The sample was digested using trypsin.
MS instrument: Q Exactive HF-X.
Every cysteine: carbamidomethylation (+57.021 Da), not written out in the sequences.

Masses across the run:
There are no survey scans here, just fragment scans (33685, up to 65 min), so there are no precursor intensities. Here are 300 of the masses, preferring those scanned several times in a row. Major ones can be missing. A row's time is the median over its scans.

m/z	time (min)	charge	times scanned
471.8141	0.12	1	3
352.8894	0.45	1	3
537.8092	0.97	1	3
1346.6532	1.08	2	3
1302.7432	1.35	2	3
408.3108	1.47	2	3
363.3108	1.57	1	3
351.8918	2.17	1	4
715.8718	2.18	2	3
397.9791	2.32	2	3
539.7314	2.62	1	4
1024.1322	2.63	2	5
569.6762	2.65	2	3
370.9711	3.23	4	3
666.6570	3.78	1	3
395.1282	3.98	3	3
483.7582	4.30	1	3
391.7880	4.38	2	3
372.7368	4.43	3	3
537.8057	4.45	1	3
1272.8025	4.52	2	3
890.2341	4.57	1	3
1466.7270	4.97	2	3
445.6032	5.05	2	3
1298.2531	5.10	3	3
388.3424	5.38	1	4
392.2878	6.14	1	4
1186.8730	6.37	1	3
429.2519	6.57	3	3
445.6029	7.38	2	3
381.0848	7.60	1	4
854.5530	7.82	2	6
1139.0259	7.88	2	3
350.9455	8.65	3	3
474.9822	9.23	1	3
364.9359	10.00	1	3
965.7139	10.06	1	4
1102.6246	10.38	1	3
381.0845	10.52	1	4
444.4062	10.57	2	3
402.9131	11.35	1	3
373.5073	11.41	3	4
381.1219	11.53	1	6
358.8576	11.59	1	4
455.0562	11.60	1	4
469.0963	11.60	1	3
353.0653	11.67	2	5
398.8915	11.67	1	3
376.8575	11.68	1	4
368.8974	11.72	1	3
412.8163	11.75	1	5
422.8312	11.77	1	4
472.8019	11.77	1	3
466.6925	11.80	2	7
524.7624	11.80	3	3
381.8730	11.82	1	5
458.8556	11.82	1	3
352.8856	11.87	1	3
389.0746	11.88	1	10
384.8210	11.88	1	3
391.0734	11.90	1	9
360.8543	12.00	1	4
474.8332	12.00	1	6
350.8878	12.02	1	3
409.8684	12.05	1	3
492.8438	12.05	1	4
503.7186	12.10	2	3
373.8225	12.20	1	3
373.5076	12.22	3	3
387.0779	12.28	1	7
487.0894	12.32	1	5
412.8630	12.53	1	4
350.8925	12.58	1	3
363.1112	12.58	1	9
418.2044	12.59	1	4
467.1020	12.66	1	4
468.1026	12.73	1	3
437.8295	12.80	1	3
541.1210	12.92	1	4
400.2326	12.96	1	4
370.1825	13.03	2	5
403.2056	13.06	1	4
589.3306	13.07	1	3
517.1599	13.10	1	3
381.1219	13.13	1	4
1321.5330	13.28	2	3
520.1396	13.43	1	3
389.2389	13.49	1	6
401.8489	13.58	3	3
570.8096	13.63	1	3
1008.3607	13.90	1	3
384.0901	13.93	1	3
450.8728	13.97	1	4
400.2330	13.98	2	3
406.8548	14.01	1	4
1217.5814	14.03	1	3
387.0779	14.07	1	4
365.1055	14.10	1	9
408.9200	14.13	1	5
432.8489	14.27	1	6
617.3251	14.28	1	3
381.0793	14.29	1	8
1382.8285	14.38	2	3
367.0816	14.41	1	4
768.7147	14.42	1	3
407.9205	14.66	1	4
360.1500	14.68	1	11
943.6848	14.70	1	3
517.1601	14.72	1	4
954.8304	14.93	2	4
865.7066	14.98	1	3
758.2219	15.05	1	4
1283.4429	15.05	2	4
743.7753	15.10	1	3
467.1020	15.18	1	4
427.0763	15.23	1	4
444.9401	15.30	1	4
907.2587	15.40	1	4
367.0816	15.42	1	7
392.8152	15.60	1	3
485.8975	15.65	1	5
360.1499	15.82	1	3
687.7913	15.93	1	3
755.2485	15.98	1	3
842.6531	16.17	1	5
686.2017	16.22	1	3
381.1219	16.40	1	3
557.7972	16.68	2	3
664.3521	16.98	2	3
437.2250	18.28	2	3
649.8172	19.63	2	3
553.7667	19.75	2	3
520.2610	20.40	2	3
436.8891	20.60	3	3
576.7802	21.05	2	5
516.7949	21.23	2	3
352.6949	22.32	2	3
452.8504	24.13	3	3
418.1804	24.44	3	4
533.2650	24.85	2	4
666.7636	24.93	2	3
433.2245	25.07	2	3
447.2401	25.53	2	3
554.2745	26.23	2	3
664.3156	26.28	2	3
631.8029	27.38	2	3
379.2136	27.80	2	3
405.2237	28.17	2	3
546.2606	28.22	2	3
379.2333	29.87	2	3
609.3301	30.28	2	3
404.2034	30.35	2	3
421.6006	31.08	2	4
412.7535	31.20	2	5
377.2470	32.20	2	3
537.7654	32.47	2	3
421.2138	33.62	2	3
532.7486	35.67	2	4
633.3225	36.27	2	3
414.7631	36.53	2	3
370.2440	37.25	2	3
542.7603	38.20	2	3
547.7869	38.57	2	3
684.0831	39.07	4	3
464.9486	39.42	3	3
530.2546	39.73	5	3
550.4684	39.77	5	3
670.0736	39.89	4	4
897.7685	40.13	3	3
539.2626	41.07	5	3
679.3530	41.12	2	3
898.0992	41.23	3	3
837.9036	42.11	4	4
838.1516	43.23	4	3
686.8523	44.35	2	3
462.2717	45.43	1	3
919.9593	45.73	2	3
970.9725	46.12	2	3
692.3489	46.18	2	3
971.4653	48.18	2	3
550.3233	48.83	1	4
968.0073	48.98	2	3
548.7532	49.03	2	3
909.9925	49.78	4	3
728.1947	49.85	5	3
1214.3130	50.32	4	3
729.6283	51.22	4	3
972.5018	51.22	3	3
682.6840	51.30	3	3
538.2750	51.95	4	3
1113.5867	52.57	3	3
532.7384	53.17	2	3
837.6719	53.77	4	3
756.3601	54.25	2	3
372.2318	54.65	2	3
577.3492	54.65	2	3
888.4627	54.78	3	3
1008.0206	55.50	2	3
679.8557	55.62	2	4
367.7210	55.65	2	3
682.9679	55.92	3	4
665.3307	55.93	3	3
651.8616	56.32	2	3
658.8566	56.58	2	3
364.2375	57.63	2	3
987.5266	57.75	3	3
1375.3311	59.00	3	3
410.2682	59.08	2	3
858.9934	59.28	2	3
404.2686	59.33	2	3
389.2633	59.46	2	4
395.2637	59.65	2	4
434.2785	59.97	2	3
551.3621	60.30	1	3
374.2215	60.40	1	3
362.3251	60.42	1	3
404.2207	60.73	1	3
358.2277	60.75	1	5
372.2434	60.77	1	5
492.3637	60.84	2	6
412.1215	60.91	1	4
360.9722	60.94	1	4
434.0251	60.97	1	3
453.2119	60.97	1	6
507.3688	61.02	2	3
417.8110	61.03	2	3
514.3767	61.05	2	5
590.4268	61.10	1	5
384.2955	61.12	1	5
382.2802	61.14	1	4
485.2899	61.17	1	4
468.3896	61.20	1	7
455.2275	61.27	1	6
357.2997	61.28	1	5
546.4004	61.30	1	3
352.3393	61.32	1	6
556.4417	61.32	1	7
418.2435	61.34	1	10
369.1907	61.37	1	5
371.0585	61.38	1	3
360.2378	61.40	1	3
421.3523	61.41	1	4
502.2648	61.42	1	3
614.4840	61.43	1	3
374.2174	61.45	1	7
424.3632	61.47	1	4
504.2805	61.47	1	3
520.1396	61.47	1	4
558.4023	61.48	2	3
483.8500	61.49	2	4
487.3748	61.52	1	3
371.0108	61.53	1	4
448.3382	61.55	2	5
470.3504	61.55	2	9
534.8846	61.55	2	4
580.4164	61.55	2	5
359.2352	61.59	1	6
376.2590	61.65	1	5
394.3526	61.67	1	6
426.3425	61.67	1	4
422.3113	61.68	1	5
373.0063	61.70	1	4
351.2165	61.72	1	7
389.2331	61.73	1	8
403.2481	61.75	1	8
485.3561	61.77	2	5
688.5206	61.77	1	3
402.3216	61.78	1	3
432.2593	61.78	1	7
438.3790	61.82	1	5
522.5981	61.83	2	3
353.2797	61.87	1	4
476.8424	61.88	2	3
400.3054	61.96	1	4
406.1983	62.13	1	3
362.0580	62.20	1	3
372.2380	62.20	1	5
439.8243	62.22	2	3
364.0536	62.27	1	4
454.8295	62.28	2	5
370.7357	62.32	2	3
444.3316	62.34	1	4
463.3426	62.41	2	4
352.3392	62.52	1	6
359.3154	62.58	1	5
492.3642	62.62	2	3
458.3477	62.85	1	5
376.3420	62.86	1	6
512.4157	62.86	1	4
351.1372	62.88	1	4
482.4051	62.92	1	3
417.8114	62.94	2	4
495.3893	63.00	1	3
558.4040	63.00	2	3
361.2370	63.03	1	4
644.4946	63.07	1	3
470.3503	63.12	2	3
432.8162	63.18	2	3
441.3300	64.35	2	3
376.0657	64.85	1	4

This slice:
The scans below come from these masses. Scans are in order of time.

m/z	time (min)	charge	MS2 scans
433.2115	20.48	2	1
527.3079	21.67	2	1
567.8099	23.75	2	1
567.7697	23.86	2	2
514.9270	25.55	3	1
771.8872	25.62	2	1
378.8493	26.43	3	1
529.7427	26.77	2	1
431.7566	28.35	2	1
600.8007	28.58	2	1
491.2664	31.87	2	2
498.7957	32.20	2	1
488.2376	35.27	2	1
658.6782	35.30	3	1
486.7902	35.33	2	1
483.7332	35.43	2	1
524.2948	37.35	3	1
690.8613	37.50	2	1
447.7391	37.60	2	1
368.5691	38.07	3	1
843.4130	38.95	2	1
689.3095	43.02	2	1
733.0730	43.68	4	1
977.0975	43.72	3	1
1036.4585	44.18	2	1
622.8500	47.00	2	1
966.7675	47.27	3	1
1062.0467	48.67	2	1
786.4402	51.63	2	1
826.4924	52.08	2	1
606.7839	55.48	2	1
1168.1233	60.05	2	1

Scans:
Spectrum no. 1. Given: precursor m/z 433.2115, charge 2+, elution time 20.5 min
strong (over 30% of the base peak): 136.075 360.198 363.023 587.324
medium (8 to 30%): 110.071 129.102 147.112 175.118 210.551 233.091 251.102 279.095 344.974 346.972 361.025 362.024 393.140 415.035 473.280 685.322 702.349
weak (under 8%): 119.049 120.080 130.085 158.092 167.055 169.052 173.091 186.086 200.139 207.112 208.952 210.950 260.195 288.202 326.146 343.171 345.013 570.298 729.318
Labelled peaks: 175.118: y1 | 360.198: y3 | 473.280: y4 | 587.324: y5 | 702.349: y6 | 279.095: b2 | 393.140: b3 | 158.092: y1-NH3 | 343.171: y3-NH3 | 570.298: y5-NH3 | 685.322: y6-NH3 | 251.102: a2 | 186.086: int. GQ | 136.075: Imm-Y
Plausible peptides: {"YDNIGQR": "secure"}

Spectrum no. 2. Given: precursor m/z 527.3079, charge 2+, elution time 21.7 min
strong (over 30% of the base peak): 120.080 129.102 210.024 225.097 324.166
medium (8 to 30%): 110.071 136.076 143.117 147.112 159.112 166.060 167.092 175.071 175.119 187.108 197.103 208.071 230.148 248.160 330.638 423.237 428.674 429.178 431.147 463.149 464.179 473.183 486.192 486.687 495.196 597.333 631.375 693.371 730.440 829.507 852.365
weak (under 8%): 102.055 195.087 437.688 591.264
Labelled peaks: 147.112: y1 | 248.160: y2 | 631.375: y6 | 730.440: y7 | 829.507: y8 | 225.097: b2 | 324.166: b3 | 423.237: b4 | 693.371: b7 | 129.102: y1-H2O | 230.148: y2-H2O | 197.103: a2 | 110.071: Imm-H
Plausible peptides: {"SHVVVNGITK": "secure"}

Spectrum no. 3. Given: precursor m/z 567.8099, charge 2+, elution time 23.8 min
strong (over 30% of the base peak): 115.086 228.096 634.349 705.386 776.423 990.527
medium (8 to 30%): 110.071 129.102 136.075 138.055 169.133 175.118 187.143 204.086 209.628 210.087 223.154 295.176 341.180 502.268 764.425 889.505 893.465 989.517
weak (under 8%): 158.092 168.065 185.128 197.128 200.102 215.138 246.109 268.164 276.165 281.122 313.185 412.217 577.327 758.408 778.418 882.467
Labelled peaks: 175.118: y1 | 276.165: y2 | 577.327: y5 | 634.349: y6 | 705.386: y7 | 776.423: y8 | 889.505: y9 | 246.109: b3 | 158.092: y1-NH3 | 758.408: y8-H2O | 228.096: b3-H2O | 341.180: b4-H2O | 412.217: b5-H2O | 185.128: int. IA | 187.143: int. TI-CO | 197.128: int. TI-H2O | 200.102: int. AAG | 215.138: int. TI | 313.185: int. IAAG
Plausible peptides: {"GSTIAAGTTVTR": "secure"}

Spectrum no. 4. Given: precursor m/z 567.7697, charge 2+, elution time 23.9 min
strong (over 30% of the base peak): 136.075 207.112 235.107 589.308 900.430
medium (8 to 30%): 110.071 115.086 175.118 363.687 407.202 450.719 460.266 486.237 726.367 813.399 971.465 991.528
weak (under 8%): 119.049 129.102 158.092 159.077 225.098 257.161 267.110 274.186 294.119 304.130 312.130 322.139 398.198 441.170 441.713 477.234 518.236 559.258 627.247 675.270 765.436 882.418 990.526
Labelled peaks: 175.118: y1 | 274.186: y2 | 460.266: y3 | 589.308: y4 | 726.367: y5 | 363.687: y5^2+ | 813.399: y6 | 407.202: y6^2+ | 900.430: y7 | 450.719: y7^2+ | 971.465: y8 | 486.237: y8^2+ | 235.107: b2 | 322.139: b3 | 675.270: b6 | 158.092: y1-NH3 | 257.161: y2-NH3 | 398.198: y6-H2O^2+ | 882.418: y7-H2O | 441.713: y7-H2O^2+ | 477.234: y8-H2O^2+ | 304.130: b3-H2O | 207.112: a2 | 559.258: parent-NH3^2+ | 159.077: int. AS | 225.098: int. SH | 267.110: int. HE | 294.119: int. SSH-H2O | 312.130: int. SSH | 441.170: int. SSHE | 110.071: Imm-H | 136.075: Imm-Y
Plausible peptides: {"YASSHEWVR": "secure"}

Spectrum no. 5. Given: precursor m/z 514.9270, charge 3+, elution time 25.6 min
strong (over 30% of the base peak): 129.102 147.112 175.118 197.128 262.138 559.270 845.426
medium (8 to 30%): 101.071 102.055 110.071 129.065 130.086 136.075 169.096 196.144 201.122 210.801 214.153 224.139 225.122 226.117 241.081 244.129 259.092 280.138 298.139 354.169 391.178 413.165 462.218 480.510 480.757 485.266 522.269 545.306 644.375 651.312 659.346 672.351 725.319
Labelled peaks: 147.112: y1 | 262.138: y2 | 391.178: y3 | 462.218: y4 | 559.270: y5 | 280.138: y5^2+ | 672.351: y6 | 522.269: y10^2+ | 651.312: y12^2+ | 129.102: y1-H2O | 130.086: y1-NH3 | 244.129: y2-H2O | 224.139: b2-H2O | 225.122: b2-NH3 | 101.071: a1 | 214.153: a2 | 129.065: int. AG | 169.096: int. PA | 241.081: int. EE-H2O | 259.092: int. EE | 298.139: int. PAE | 413.165: int. PAED | 102.055: Imm-E
Plausible peptides: {"QLEEAGDKLPAEDK": "secure"}

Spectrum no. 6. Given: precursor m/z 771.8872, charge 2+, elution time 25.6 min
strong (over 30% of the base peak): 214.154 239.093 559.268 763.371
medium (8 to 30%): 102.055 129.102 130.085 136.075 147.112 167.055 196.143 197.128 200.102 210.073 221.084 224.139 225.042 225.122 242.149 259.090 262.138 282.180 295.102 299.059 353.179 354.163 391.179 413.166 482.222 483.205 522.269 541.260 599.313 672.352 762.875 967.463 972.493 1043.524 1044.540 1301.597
Same neutral mass as scan 5, at another charge and at about the same time. Shared peaks include scan 5's y1, y2, y3, y5, y6 and y10^2+.
Labelled peaks: 147.112: y1 | 262.138: y2 | 391.179: y3 | 559.268: y5 | 672.352: y6 | 972.493: y9 | 1043.524: y10 | 522.269: y10^2+ | 242.149: b2 | 129.102: y1-H2O | 130.085: y1-NH3 | 541.260: y5-H2O | 224.139: b2-H2O | 225.122: b2-NH3 | 353.179: b3-H2O | 354.163: b3-NH3 | 482.222: b4-H2O | 483.205: b4-NH3 | 967.463: b9-NH3 | 214.154: a2 | 762.875: parent-H2O^2+ | 763.371: parent-NH3^2+ | 259.090: int. EE | 282.180: int. LPA | 413.166: int. PAED | 102.055: Imm-E
Plausible peptides: {"QLEEAGDKLPAEDK": "secure"}

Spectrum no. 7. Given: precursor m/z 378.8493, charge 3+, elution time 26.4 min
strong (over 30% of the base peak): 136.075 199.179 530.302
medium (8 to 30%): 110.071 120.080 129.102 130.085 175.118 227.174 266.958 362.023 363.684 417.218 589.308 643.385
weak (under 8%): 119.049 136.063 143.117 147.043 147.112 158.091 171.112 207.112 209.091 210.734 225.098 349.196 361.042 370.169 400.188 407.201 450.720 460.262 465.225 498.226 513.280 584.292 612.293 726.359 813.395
Same neutral mass as scan 4, at another charge, but 3 min later. Recurring here: that scan's y1, y3, y4, y5, y5^2+, y6, y6^2+ and y7^2+.
Labelled peaks: 175.118: y1 | 460.262: y3 | 589.308: y4 | 726.359: y5 | 363.684: y5^2+ | 813.395: y6 | 407.201: y6^2+ | 450.720: y7^2+ | 158.091: y1-NH3 | 207.112: a2 | 110.071: Imm-H | 136.075: Imm-Y
Plausible peptides: {"YASSHEWVR": "secure"}

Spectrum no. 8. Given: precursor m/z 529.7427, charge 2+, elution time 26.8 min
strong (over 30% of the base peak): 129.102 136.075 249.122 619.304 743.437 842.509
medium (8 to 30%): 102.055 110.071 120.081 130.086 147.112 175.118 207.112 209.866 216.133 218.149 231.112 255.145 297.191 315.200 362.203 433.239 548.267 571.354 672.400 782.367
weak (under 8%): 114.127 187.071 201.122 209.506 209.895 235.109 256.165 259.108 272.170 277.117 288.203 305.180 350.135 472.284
Labelled peaks: 147.112: y1 | 218.149: y2 | 305.180: y3 | 362.203: y4 | 433.239: y5 | 548.267: y6 | 619.304: y7 | 782.367: y8 | 277.117: b2 | 129.102: y1-H2O | 130.086: y1-NH3 | 201.122: y2-NH3 | 259.108: b2-H2O | 102.055: a1 | 249.122: a2 | 187.071: int. AD | 207.112: int. YA-CO | 235.109: int. YA | 350.135: int. YAD | 120.081: Imm-F | 136.075: Imm-Y
Plausible peptides: {"EFYADAGSAK": "secure"}

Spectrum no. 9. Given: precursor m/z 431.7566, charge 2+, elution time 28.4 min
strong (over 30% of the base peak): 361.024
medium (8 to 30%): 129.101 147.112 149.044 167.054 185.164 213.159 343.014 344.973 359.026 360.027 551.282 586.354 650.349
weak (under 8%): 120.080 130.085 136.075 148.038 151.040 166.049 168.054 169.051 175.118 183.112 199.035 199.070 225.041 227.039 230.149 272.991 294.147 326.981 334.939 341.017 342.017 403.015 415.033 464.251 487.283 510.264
Labelled peaks: 147.112: y1 | 294.147: y2 | 464.251: y4 | 551.282: y5 | 650.349: y6 | 213.159: b2 | 129.101: y1-H2O | 130.085: y1-NH3 | 230.149: y2-CH4SO | 487.283: y5-CH4SO | 586.354: y6-CH4SO | 185.164: a2
Plausible peptides: {"VIVSGLM(ox)K": "secure"}

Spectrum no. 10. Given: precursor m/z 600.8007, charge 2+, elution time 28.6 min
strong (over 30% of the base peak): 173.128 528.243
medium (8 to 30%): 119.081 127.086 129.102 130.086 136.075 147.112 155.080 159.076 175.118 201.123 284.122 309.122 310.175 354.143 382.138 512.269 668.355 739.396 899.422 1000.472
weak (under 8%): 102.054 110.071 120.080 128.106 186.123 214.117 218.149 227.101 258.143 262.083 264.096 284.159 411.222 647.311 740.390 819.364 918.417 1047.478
Labelled peaks: 147.112: y1 | 310.175: y2 | 411.222: y3 | 512.269: y4 | 668.355: y6 | 739.396: y7 | 899.422: y8 | 1000.472: y9 | 201.123: b2 | 129.102: y1-H2O | 130.086: y1-NH3 | 284.159: b3-H2O | 173.128: a2 | 258.143: int. GVT | 262.083: int. TC | 136.075: Imm-Y
Plausible peptides: {"SITCAGVTTYK": "secure"}

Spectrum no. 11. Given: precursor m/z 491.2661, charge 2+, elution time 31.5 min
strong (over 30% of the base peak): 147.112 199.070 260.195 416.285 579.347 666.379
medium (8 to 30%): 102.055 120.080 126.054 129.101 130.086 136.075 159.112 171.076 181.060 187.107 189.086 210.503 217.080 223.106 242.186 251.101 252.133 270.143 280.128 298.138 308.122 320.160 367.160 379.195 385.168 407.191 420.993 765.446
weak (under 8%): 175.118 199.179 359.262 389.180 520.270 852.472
Labelled peaks: 147.112: y1 | 260.195: y2 | 359.262: y3 | 416.285: y4 | 579.347: y5 | 666.379: y6 | 765.446: y7 | 852.472: y8 | 217.080: b2 | 129.101: y1-H2O | 130.086: y1-NH3 | 242.186: y2-H2O | 199.070: b2-H2O | 298.138: b3-H2O | 385.168: b4-H2O | 102.055: a1 | 189.086: a2 | 159.112: int. SV-CO | 187.107: int. SV | 223.106: int. SY-CO | 251.101: int. SY | 308.122: int. SYG | 320.160: int. YGV | 407.191: int. VSYG | 136.075: Imm-Y
Plausible peptides: {"ESVSYGVIK": "secure"}

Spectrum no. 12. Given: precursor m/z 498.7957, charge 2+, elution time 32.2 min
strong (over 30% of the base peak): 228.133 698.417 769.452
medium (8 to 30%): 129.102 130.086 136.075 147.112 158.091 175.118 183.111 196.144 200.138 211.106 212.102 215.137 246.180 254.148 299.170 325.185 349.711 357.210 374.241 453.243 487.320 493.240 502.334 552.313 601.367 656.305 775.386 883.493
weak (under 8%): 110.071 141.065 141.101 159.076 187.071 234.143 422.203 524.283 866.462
Labelled peaks: 147.112: y1 | 246.180: y2 | 374.241: y3 | 487.320: y4 | 601.367: y5 | 698.417: y6 | 349.711: y6^2+ | 769.452: y7 | 883.493: y8 | 228.133: b2 | 299.170: b3 | 129.102: y1-H2O | 130.086: y1-NH3 | 357.210: y3-NH3 | 866.462: y8-NH3 | 211.106: b2-NH3 | 493.240: b5-NH3 | 200.138: a2 | 212.102: int. PN | 325.185: int. PNL | 453.243: int. PNLQ | 552.313: int. PNLQV
Plausible peptides: {"LNAPNLQVK": "secure"}

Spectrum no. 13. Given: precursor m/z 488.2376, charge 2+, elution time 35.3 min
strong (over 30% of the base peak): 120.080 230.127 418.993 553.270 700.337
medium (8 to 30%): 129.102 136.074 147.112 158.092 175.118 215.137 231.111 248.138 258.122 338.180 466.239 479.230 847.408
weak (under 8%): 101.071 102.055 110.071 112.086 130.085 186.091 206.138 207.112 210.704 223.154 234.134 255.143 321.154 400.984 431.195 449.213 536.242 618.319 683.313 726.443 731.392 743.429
Labelled peaks: 175.118: y1 | 338.180: y2 | 466.239: y3 | 553.270: y4 | 700.337: y5 | 847.408: y6 | 158.092: y1-NH3 | 321.154: y2-NH3 | 449.213: y3-NH3 | 536.242: y4-NH3 | 683.313: y5-NH3 | 258.122: b2-H2O | 101.071: a1 | 248.138: a2 | 479.230: parent-H2O^2+ | 112.086: Imm-R-NH3 | 120.080: Imm-F | 136.074: Imm-Y
Plausible peptides: {"QFFSQYR": "secure"}

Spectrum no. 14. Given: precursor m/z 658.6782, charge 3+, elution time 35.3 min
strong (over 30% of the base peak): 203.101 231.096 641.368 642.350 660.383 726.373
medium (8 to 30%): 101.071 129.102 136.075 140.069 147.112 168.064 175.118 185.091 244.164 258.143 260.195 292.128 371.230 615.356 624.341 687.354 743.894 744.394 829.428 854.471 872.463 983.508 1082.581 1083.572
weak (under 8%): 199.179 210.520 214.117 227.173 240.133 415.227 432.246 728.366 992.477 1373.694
Labelled peaks: 147.112: y1 | 244.164: y2 | 726.373: y8 | 854.471: y9 | 983.508: y10 | 1082.581: y11 | 1373.694: y13 | 687.354: y13^2+ | 743.894: y14^2+ | 872.463: y17^2+ | 231.096: b2 | 129.102: y1-H2O | 728.366: b14-H2O^2+ | 203.101: a2 | 240.133: int. SGL-H2O | 258.143: int. SGL | 371.230: int. SGLL | 101.071: Imm-Q | 136.075: Imm-Y | 744.394: y14^2+ isotope
Plausible peptides: {"TESGLLYQVEKPGAGEAPK": "secure"}

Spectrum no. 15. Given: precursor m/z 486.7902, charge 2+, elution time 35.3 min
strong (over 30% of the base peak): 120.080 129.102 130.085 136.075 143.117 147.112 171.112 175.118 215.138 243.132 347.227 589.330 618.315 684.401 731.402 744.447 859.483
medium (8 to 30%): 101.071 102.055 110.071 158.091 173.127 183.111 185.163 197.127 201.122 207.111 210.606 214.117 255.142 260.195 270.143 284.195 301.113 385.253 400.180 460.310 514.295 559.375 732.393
Labelled peaks: 147.112: y1 | 260.195: y2 | 347.227: y3 | 460.310: y4 | 859.483: y8 | 129.102: y1-H2O | 130.085: y1-NH3 | 201.122: a2 | 400.180: int. DLGN
Plausible peptides: {"IDLGNLSIK": "secure"}

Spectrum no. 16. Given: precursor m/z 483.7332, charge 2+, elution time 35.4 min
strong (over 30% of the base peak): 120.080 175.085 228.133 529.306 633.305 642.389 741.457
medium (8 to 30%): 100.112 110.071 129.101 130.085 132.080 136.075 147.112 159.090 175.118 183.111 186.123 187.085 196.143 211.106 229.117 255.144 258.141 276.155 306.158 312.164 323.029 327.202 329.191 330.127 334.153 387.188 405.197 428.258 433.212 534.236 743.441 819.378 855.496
Labelled peaks: 147.112: y1 | 276.155: y2 | 405.197: y3 | 534.236: y4 | 633.305: y5 | 819.378: y6 | 334.153: b2 | 129.101: y1-H2O | 130.085: y1-NH3 | 258.141: y2-H2O | 387.188: y3-H2O | 306.158: a2 | 120.080: Imm-F | 159.090: Imm-W
Plausible peptides: {"FWVEEEK": "secure"}

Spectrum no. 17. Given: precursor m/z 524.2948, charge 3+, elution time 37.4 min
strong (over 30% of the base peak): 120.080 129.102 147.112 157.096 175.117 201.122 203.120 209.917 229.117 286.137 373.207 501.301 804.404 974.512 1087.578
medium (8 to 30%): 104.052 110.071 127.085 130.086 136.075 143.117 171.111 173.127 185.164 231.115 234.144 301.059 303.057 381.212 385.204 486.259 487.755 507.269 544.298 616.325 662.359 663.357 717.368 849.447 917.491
Labelled peaks: 147.112: y1 | 373.207: y3 | 501.301: y4 | 616.325: y5 | 717.368: y6 | 804.404: y7 | 917.491: y8 | 974.512: y9 | 487.755: y9^2+ | 1087.578: y10 | 544.298: y10^2+ | 157.096: b2 | 385.204: b4 | 130.086: y1-NH3 | 129.102: a2 | 143.117: int. LG-CO | 171.111: int. LG | 173.127: int. IS-CO | 201.122: int. IS | 229.117: int. VE | 286.137: int. GVE
Plausible peptides: {"VGVEVLGISTDKPEK": "secure"}

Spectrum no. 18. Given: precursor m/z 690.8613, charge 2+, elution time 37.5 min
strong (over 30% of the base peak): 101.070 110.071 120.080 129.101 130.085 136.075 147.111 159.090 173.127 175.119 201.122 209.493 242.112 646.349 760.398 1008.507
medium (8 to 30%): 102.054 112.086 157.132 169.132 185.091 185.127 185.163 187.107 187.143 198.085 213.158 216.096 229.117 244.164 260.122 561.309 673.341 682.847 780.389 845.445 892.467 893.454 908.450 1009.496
Labelled peaks: 147.111: y1 | 780.389: y6 | 1008.507: y8 | 260.122: b3 | 129.101: y1-H2O | 130.085: y1-NH3 | 185.091: b2-H2O | 242.112: b3-H2O | 102.054: Imm-E | 110.071: Imm-H | 120.080: Imm-F
Plausible peptides: {"TTGIVETHFTFK": "favoured"}

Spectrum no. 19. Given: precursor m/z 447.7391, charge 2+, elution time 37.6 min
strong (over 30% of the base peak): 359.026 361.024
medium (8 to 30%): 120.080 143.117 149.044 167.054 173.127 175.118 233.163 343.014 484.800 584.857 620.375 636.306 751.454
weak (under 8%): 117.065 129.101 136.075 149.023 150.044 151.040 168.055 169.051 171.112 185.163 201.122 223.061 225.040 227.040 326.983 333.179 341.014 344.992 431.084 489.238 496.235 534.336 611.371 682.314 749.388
Labelled peaks: 333.179: y3 | 496.235: y4 | 682.314: y5 | 129.101: y1-H2O | 185.163: a2 | 136.075: Imm-Y
Plausible peptides: {"VLWYGEK": "probable"}

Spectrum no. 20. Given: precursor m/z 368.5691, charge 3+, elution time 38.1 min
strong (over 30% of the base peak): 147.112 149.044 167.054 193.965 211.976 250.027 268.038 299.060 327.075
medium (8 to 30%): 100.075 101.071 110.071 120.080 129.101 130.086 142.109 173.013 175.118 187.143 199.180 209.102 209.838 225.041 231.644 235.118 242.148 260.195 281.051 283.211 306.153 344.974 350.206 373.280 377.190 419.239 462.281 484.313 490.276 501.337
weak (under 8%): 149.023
Labelled peaks: 147.112: y1 | 260.195: y2 | 373.280: y3 | 187.143: y3^2+ | 501.337: y4 | 306.153: b3 | 377.190: b4 | 490.276: b5 | 129.101: y1-H2O | 130.086: y1-NH3 | 484.313: y4-NH3 | 462.281: a5 | 419.239: int. PHAL | 101.071: Imm-Q | 110.071: Imm-H
Plausible peptides: {"APHALIQLIK": "secure"}

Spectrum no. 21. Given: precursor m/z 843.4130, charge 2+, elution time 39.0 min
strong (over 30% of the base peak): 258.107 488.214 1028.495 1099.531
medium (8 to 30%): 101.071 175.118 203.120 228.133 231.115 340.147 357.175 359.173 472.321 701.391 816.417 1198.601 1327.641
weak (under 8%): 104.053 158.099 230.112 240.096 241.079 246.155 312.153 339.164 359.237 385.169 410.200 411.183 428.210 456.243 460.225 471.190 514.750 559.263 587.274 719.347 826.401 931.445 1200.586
Labelled peaks: 175.118: y1 | 246.155: y2 | 359.237: y3 | 472.321: y4 | 701.391: y6 | 816.417: y7 | 931.445: y8 | 1028.495: y9 | 514.750: y9^2+ | 1099.531: y10 | 1198.601: y11 | 1327.641: y12 | 231.115: b2 | 359.173: b3 | 488.214: b4 | 719.347: y13-H2O^2+ | 471.190: b4-NH3 | 203.120: a2 | 228.133: int. VQ | 230.112: int. QE-CO | 240.096: int. QE-H2O | 258.107: int. QE | 339.164: int. VQE-H2O | 357.175: int. VQE | 428.210: int. QEVA | 456.243: int. VQEV | 101.071: Imm-Q | 104.053: Imm-M
Plausible peptides: {"MVQEVAPDDNDLLAR": "secure"}

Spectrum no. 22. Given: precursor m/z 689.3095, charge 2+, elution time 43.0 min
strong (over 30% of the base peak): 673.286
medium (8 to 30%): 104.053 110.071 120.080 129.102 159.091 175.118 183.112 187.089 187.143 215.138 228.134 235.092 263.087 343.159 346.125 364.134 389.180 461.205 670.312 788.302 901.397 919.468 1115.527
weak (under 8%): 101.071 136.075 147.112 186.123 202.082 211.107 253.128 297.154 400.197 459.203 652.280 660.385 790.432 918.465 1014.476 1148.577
Labelled peaks: 175.118: y1 | 461.205: y4 | 673.286: y6 | 901.397: y8 | 1014.476: y9 | 1115.527: y10 | 263.087: b2 | 364.134: b3 | 346.125: b3-H2O | 459.203: b4-H2O | 235.092: a2 | 187.143: int. TL-CO | 215.138: int. TL | 104.053: Imm-M
Plausible peptides: {"MMTLLDPDNGDR": "secure"}

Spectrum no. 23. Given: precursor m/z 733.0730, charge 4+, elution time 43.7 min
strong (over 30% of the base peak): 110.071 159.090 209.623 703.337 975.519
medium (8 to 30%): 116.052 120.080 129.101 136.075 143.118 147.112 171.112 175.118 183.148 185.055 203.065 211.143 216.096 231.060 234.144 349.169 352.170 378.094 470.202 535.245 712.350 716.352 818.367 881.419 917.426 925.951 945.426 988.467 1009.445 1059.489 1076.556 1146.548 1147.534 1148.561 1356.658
Labelled peaks: 147.112: y1 | 234.144: y2 | 349.169: y3 | 535.245: y4 | 703.337: y6 | 352.170: y6^2+ | 818.367: y7 | 917.426: y8 | 988.467: y9 | 1146.548: y11 | 1356.658: y13 | 925.951: y17^2+ | 712.350: y19^3+ | 231.060: b2 | 378.094: b3 | 129.101: y1-H2O | 1059.489: y19-NH3^2+ | 203.065: a2 | 143.118: int. AV-CO | 171.112: int. AV | 183.148: int. PL-CO | 211.143: int. PL | 216.096: int. NT | 470.202: int. DPAW | 110.071: Imm-H | 120.080: Imm-F | 159.090: Imm-W
Plausible peptides: {"DDM(ox)NTSDM(ox)HPFIHPLSAAVDPAWDSK": "secure"}

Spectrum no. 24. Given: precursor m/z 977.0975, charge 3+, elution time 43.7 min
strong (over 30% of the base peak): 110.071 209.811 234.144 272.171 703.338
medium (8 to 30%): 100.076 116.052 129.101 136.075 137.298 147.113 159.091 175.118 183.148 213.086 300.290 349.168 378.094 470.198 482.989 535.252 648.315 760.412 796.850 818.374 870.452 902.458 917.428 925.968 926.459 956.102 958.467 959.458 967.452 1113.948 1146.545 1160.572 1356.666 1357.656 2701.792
The same neutral mass as scan 23, in a different charge state and at about the same time. Shared peaks include scan 23's y3, y4, y6, y7, y8, y11, y13 and y17^2+.
Labelled peaks: 147.113: y1 | 234.144: y2 | 349.168: y3 | 535.252: y4 | 703.338: y6 | 818.374: y7 | 917.428: y8 | 1146.545: y11 | 1356.666: y13 | 925.968: y17^2+ | 378.094: b3 | 1113.948: b20^2+ | 129.101: y1-H2O | 213.086: int. DP | 470.198: int. DPAW | 110.071: Imm-H | 159.091: Imm-W
Plausible peptides: {"DDM(ox)NTSDM(ox)HPFIHPLSAAVDPAWDSK": "probable"}

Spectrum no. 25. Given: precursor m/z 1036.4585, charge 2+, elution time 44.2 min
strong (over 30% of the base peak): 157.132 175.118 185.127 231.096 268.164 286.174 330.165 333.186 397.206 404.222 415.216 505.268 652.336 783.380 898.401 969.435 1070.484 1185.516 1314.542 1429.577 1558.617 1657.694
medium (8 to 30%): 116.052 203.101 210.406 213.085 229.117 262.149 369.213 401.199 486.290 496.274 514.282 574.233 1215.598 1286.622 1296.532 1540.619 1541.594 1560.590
Labelled peaks: 175.118: y1 | 262.149: y2 | 333.186: y3 | 404.222: y4 | 505.268: y5 | 652.336: y6 | 783.380: y7 | 898.401: y8 | 969.435: y9 | 1070.484: y10 | 1185.516: y11 | 1314.542: y12 | 1429.577: y13 | 1558.617: y14 | 1657.694: y15 | 185.127: b2 | 286.174: b3 | 415.216: b4 | 514.282: b5 | 1296.532: y12-H2O | 1540.619: y14-H2O | 1541.594: y14-NH3 | 268.164: b3-H2O | 397.206: b4-H2O | 496.274: b5-H2O | 157.132: a2 | 486.290: a5 | 203.101: int. TE-CO | 213.085: int. TE-H2O | 229.117: int. EV | 231.096: int. TE | 330.165: int. TEV
Plausible peptides: {"AITEVEDEDTADMFTAASR": "secure"}

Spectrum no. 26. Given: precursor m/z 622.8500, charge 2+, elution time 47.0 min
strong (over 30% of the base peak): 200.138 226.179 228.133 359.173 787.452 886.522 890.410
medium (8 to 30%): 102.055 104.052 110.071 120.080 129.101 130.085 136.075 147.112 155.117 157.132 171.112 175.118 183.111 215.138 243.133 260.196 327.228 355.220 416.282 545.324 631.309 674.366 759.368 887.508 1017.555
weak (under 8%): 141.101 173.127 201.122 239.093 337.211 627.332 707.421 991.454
Labelled peaks: 147.112: y1 | 260.196: y2 | 416.282: y4 | 545.324: y5 | 674.366: y6 | 787.452: y7 | 886.522: y8 | 1017.555: y9 | 228.133: b2 | 359.173: b3 | 129.101: y1-H2O | 130.085: y1-NH3 | 200.138: a2 | 215.138: int. LE-CO | 243.133: int. LE | 102.055: Imm-E | 104.052: Imm-M
Plausible peptides: {"NLMVLEEGVIK": "secure"}

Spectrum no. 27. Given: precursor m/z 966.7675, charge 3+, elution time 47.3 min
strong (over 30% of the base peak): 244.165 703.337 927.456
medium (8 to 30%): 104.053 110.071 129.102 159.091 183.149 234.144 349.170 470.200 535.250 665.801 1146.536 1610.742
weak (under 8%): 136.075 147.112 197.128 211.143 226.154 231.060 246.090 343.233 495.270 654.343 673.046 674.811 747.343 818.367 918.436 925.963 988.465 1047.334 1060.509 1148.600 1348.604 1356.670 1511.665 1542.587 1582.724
Labelled peaks: 147.112: y1 | 234.144: y2 | 349.170: y3 | 535.250: y4 | 703.337: y6 | 818.367: y7 | 988.465: y9 | 1146.536: y11 | 1356.670: y13 | 925.963: y17^2+ | 231.060: b2 | 1047.334: b9 | 129.102: y1-H2O | 470.200: int. DPAW | 495.270: int. HPFI | 104.053: Imm-M | 110.071: Imm-H | 159.091: Imm-W
Plausible peptides: {"DDMNTSDMHPFIHPLSAAVDPAWDSK selected as M+1": "probable"}

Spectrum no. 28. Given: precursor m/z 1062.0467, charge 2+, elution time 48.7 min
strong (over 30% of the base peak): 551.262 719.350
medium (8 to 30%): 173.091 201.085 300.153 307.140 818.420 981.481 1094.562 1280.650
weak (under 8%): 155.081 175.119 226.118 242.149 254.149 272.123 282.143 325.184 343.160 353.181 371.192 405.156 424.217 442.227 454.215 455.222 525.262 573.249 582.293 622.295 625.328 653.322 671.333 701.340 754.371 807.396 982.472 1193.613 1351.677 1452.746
Labelled peaks: -
Plausible peptides: unidentified

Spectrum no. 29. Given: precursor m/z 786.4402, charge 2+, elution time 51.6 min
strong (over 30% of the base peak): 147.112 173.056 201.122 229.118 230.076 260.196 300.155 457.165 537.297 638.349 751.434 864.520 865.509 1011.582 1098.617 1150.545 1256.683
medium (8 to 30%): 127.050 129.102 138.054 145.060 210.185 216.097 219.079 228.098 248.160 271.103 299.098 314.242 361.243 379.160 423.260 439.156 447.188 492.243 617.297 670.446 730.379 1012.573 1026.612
Labelled peaks: 147.112: y1 | 248.160: y2 | 361.243: y3 | 670.446: y6 | 1026.612: y9 | 229.118: b2 | 300.155: b3 | 447.188: b4 | 129.102: y1-H2O | 201.122: a2
Plausible peptides: {"DLAM(ox)VEINPLVITK": "secure"}

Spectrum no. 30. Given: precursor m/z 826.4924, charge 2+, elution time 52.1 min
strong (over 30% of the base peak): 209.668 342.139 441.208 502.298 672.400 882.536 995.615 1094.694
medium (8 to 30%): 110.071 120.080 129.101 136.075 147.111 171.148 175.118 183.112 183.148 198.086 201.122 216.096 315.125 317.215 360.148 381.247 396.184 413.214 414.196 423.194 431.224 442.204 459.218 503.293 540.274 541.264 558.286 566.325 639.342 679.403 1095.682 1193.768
Labelled peaks: 147.111: y1 | 317.215: y3 | 502.298: y5 | 672.400: y7 | 882.536: y9 | 995.615: y10 | 1094.694: y11 | 1193.768: y12 | 360.148: b4 | 459.218: b5 | 558.286: b6 | 129.101: y1-H2O | 342.139: b4-H2O | 441.208: b5-H2O | 540.274: b6-H2O | 541.264: b6-NH3 | 639.342: b7-H2O | 431.224: a5 | 183.112: int. TV-H2O | 198.086: int. NT-H2O | 201.122: int. TV | 216.096: int. NT | 381.247: int. LPIG | 566.325: int. PIGIGQ
Plausible peptides: {"GSNTVVVLPIGIGQLGK": "secure"}

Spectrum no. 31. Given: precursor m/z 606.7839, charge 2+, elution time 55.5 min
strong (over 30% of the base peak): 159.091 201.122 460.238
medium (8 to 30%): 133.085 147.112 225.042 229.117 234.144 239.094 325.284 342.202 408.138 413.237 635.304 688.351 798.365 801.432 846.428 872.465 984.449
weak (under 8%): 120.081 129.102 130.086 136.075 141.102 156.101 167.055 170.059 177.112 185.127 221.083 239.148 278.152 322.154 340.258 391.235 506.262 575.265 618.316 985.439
Labelled peaks: 147.112: y1 | 278.152: y2 | 391.235: y3 | 506.262: y4 | 635.304: y5 | 798.365: y6 | 984.449: y7 | 229.117: b2 | 129.102: y1-H2O | 130.086: y1-NH3 | 201.122: a2 | 408.138: int. YED | 136.075: Imm-Y | 159.091: Imm-W
Plausible peptides: {"DIWYEDLMK": "secure"}
Apparently also in the isolation window: DIIALLDPESK/2 at m/z 607.34, with 234.144: y2 | 342.202: b3 | 413.237: b4 | 460.238: y4 | 575.265: y5 | 688.351: y6 | 801.432: y7 | 872.465: y8

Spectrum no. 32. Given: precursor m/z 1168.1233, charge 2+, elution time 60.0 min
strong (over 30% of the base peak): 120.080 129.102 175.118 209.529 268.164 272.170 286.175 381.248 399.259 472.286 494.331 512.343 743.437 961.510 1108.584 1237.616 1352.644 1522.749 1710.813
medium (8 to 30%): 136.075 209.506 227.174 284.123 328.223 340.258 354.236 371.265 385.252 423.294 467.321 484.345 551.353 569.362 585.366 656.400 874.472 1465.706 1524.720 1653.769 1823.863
Labelled peaks: 175.118: y1 | 272.170: y2 | 385.252: y3 | 472.286: y4 | 585.366: y5 | 656.400: y6 | 743.437: y7 | 874.472: y8 | 961.510: y9 | 1108.584: y10 | 1237.616: y11 | 1352.644: y12 | 1522.749: y14 | 1710.813: y16 | 286.175: b3 | 399.259: b4 | 512.343: b5 | 268.164: b3-H2O | 381.248: b4-H2O | 494.331: b5-H2O | 371.265: a4 | 484.345: a5 | 227.174: int. LL | 328.223: int. TLL | 340.258: int. LLL | 120.080: Imm-F
Plausible peptides: {"ATLLLLGMGLDEFSMSAISIPR": "secure"}

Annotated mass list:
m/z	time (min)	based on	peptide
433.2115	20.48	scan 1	YDNIGQR
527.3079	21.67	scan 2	SHVVVNGITK
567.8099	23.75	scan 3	GSTIAAGTTVTR
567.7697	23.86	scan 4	YASSHEWVR
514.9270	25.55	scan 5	QLEEAGDKLPAEDK
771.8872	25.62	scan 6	QLEEAGDKLPAEDK
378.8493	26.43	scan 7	YASSHEWVR
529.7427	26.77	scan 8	EFYADAGSAK
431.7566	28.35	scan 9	VIVSGLM(ox)K
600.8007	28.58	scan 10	SITCAGVTTYK
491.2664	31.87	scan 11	ESVSYGVIK
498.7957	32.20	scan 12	LNAPNLQVK
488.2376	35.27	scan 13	QFFSQYR
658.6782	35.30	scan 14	TESGLLYQVEKPGAGEAPK
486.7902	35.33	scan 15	IDLGNLSIK
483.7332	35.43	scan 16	FWVEEEK
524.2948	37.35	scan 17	VGVEVLGISTDKPEK
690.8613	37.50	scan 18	TTGIVETHFTFK (uncertain)
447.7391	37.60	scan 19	VLWYGEK
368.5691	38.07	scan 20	APHALIQLIK
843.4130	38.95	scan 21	MVQEVAPDDNDLLAR
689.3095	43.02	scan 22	MMTLLDPDNGDR
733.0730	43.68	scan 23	DDM(ox)NTSDM(ox)HPFIHPLSAAVDPAWDSK
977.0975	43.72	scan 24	DDM(ox)NTSDM(ox)HPFIHPLSAAVDPAWDSK
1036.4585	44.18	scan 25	AITEVEDEDTADMFTAASR
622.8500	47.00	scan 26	NLMVLEEGVIK
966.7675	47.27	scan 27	DDMNTSDMHPFIHPLSAAVDPAWDSK selected as M+1
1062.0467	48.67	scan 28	unlabelled
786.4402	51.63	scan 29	DLAM(ox)VEINPLVITK
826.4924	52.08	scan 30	GSNTVVVLPIGIGQLGK
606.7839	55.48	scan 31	DIWYEDLMK
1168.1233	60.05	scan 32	ATLLLLGMGLDEFSMSAISIPR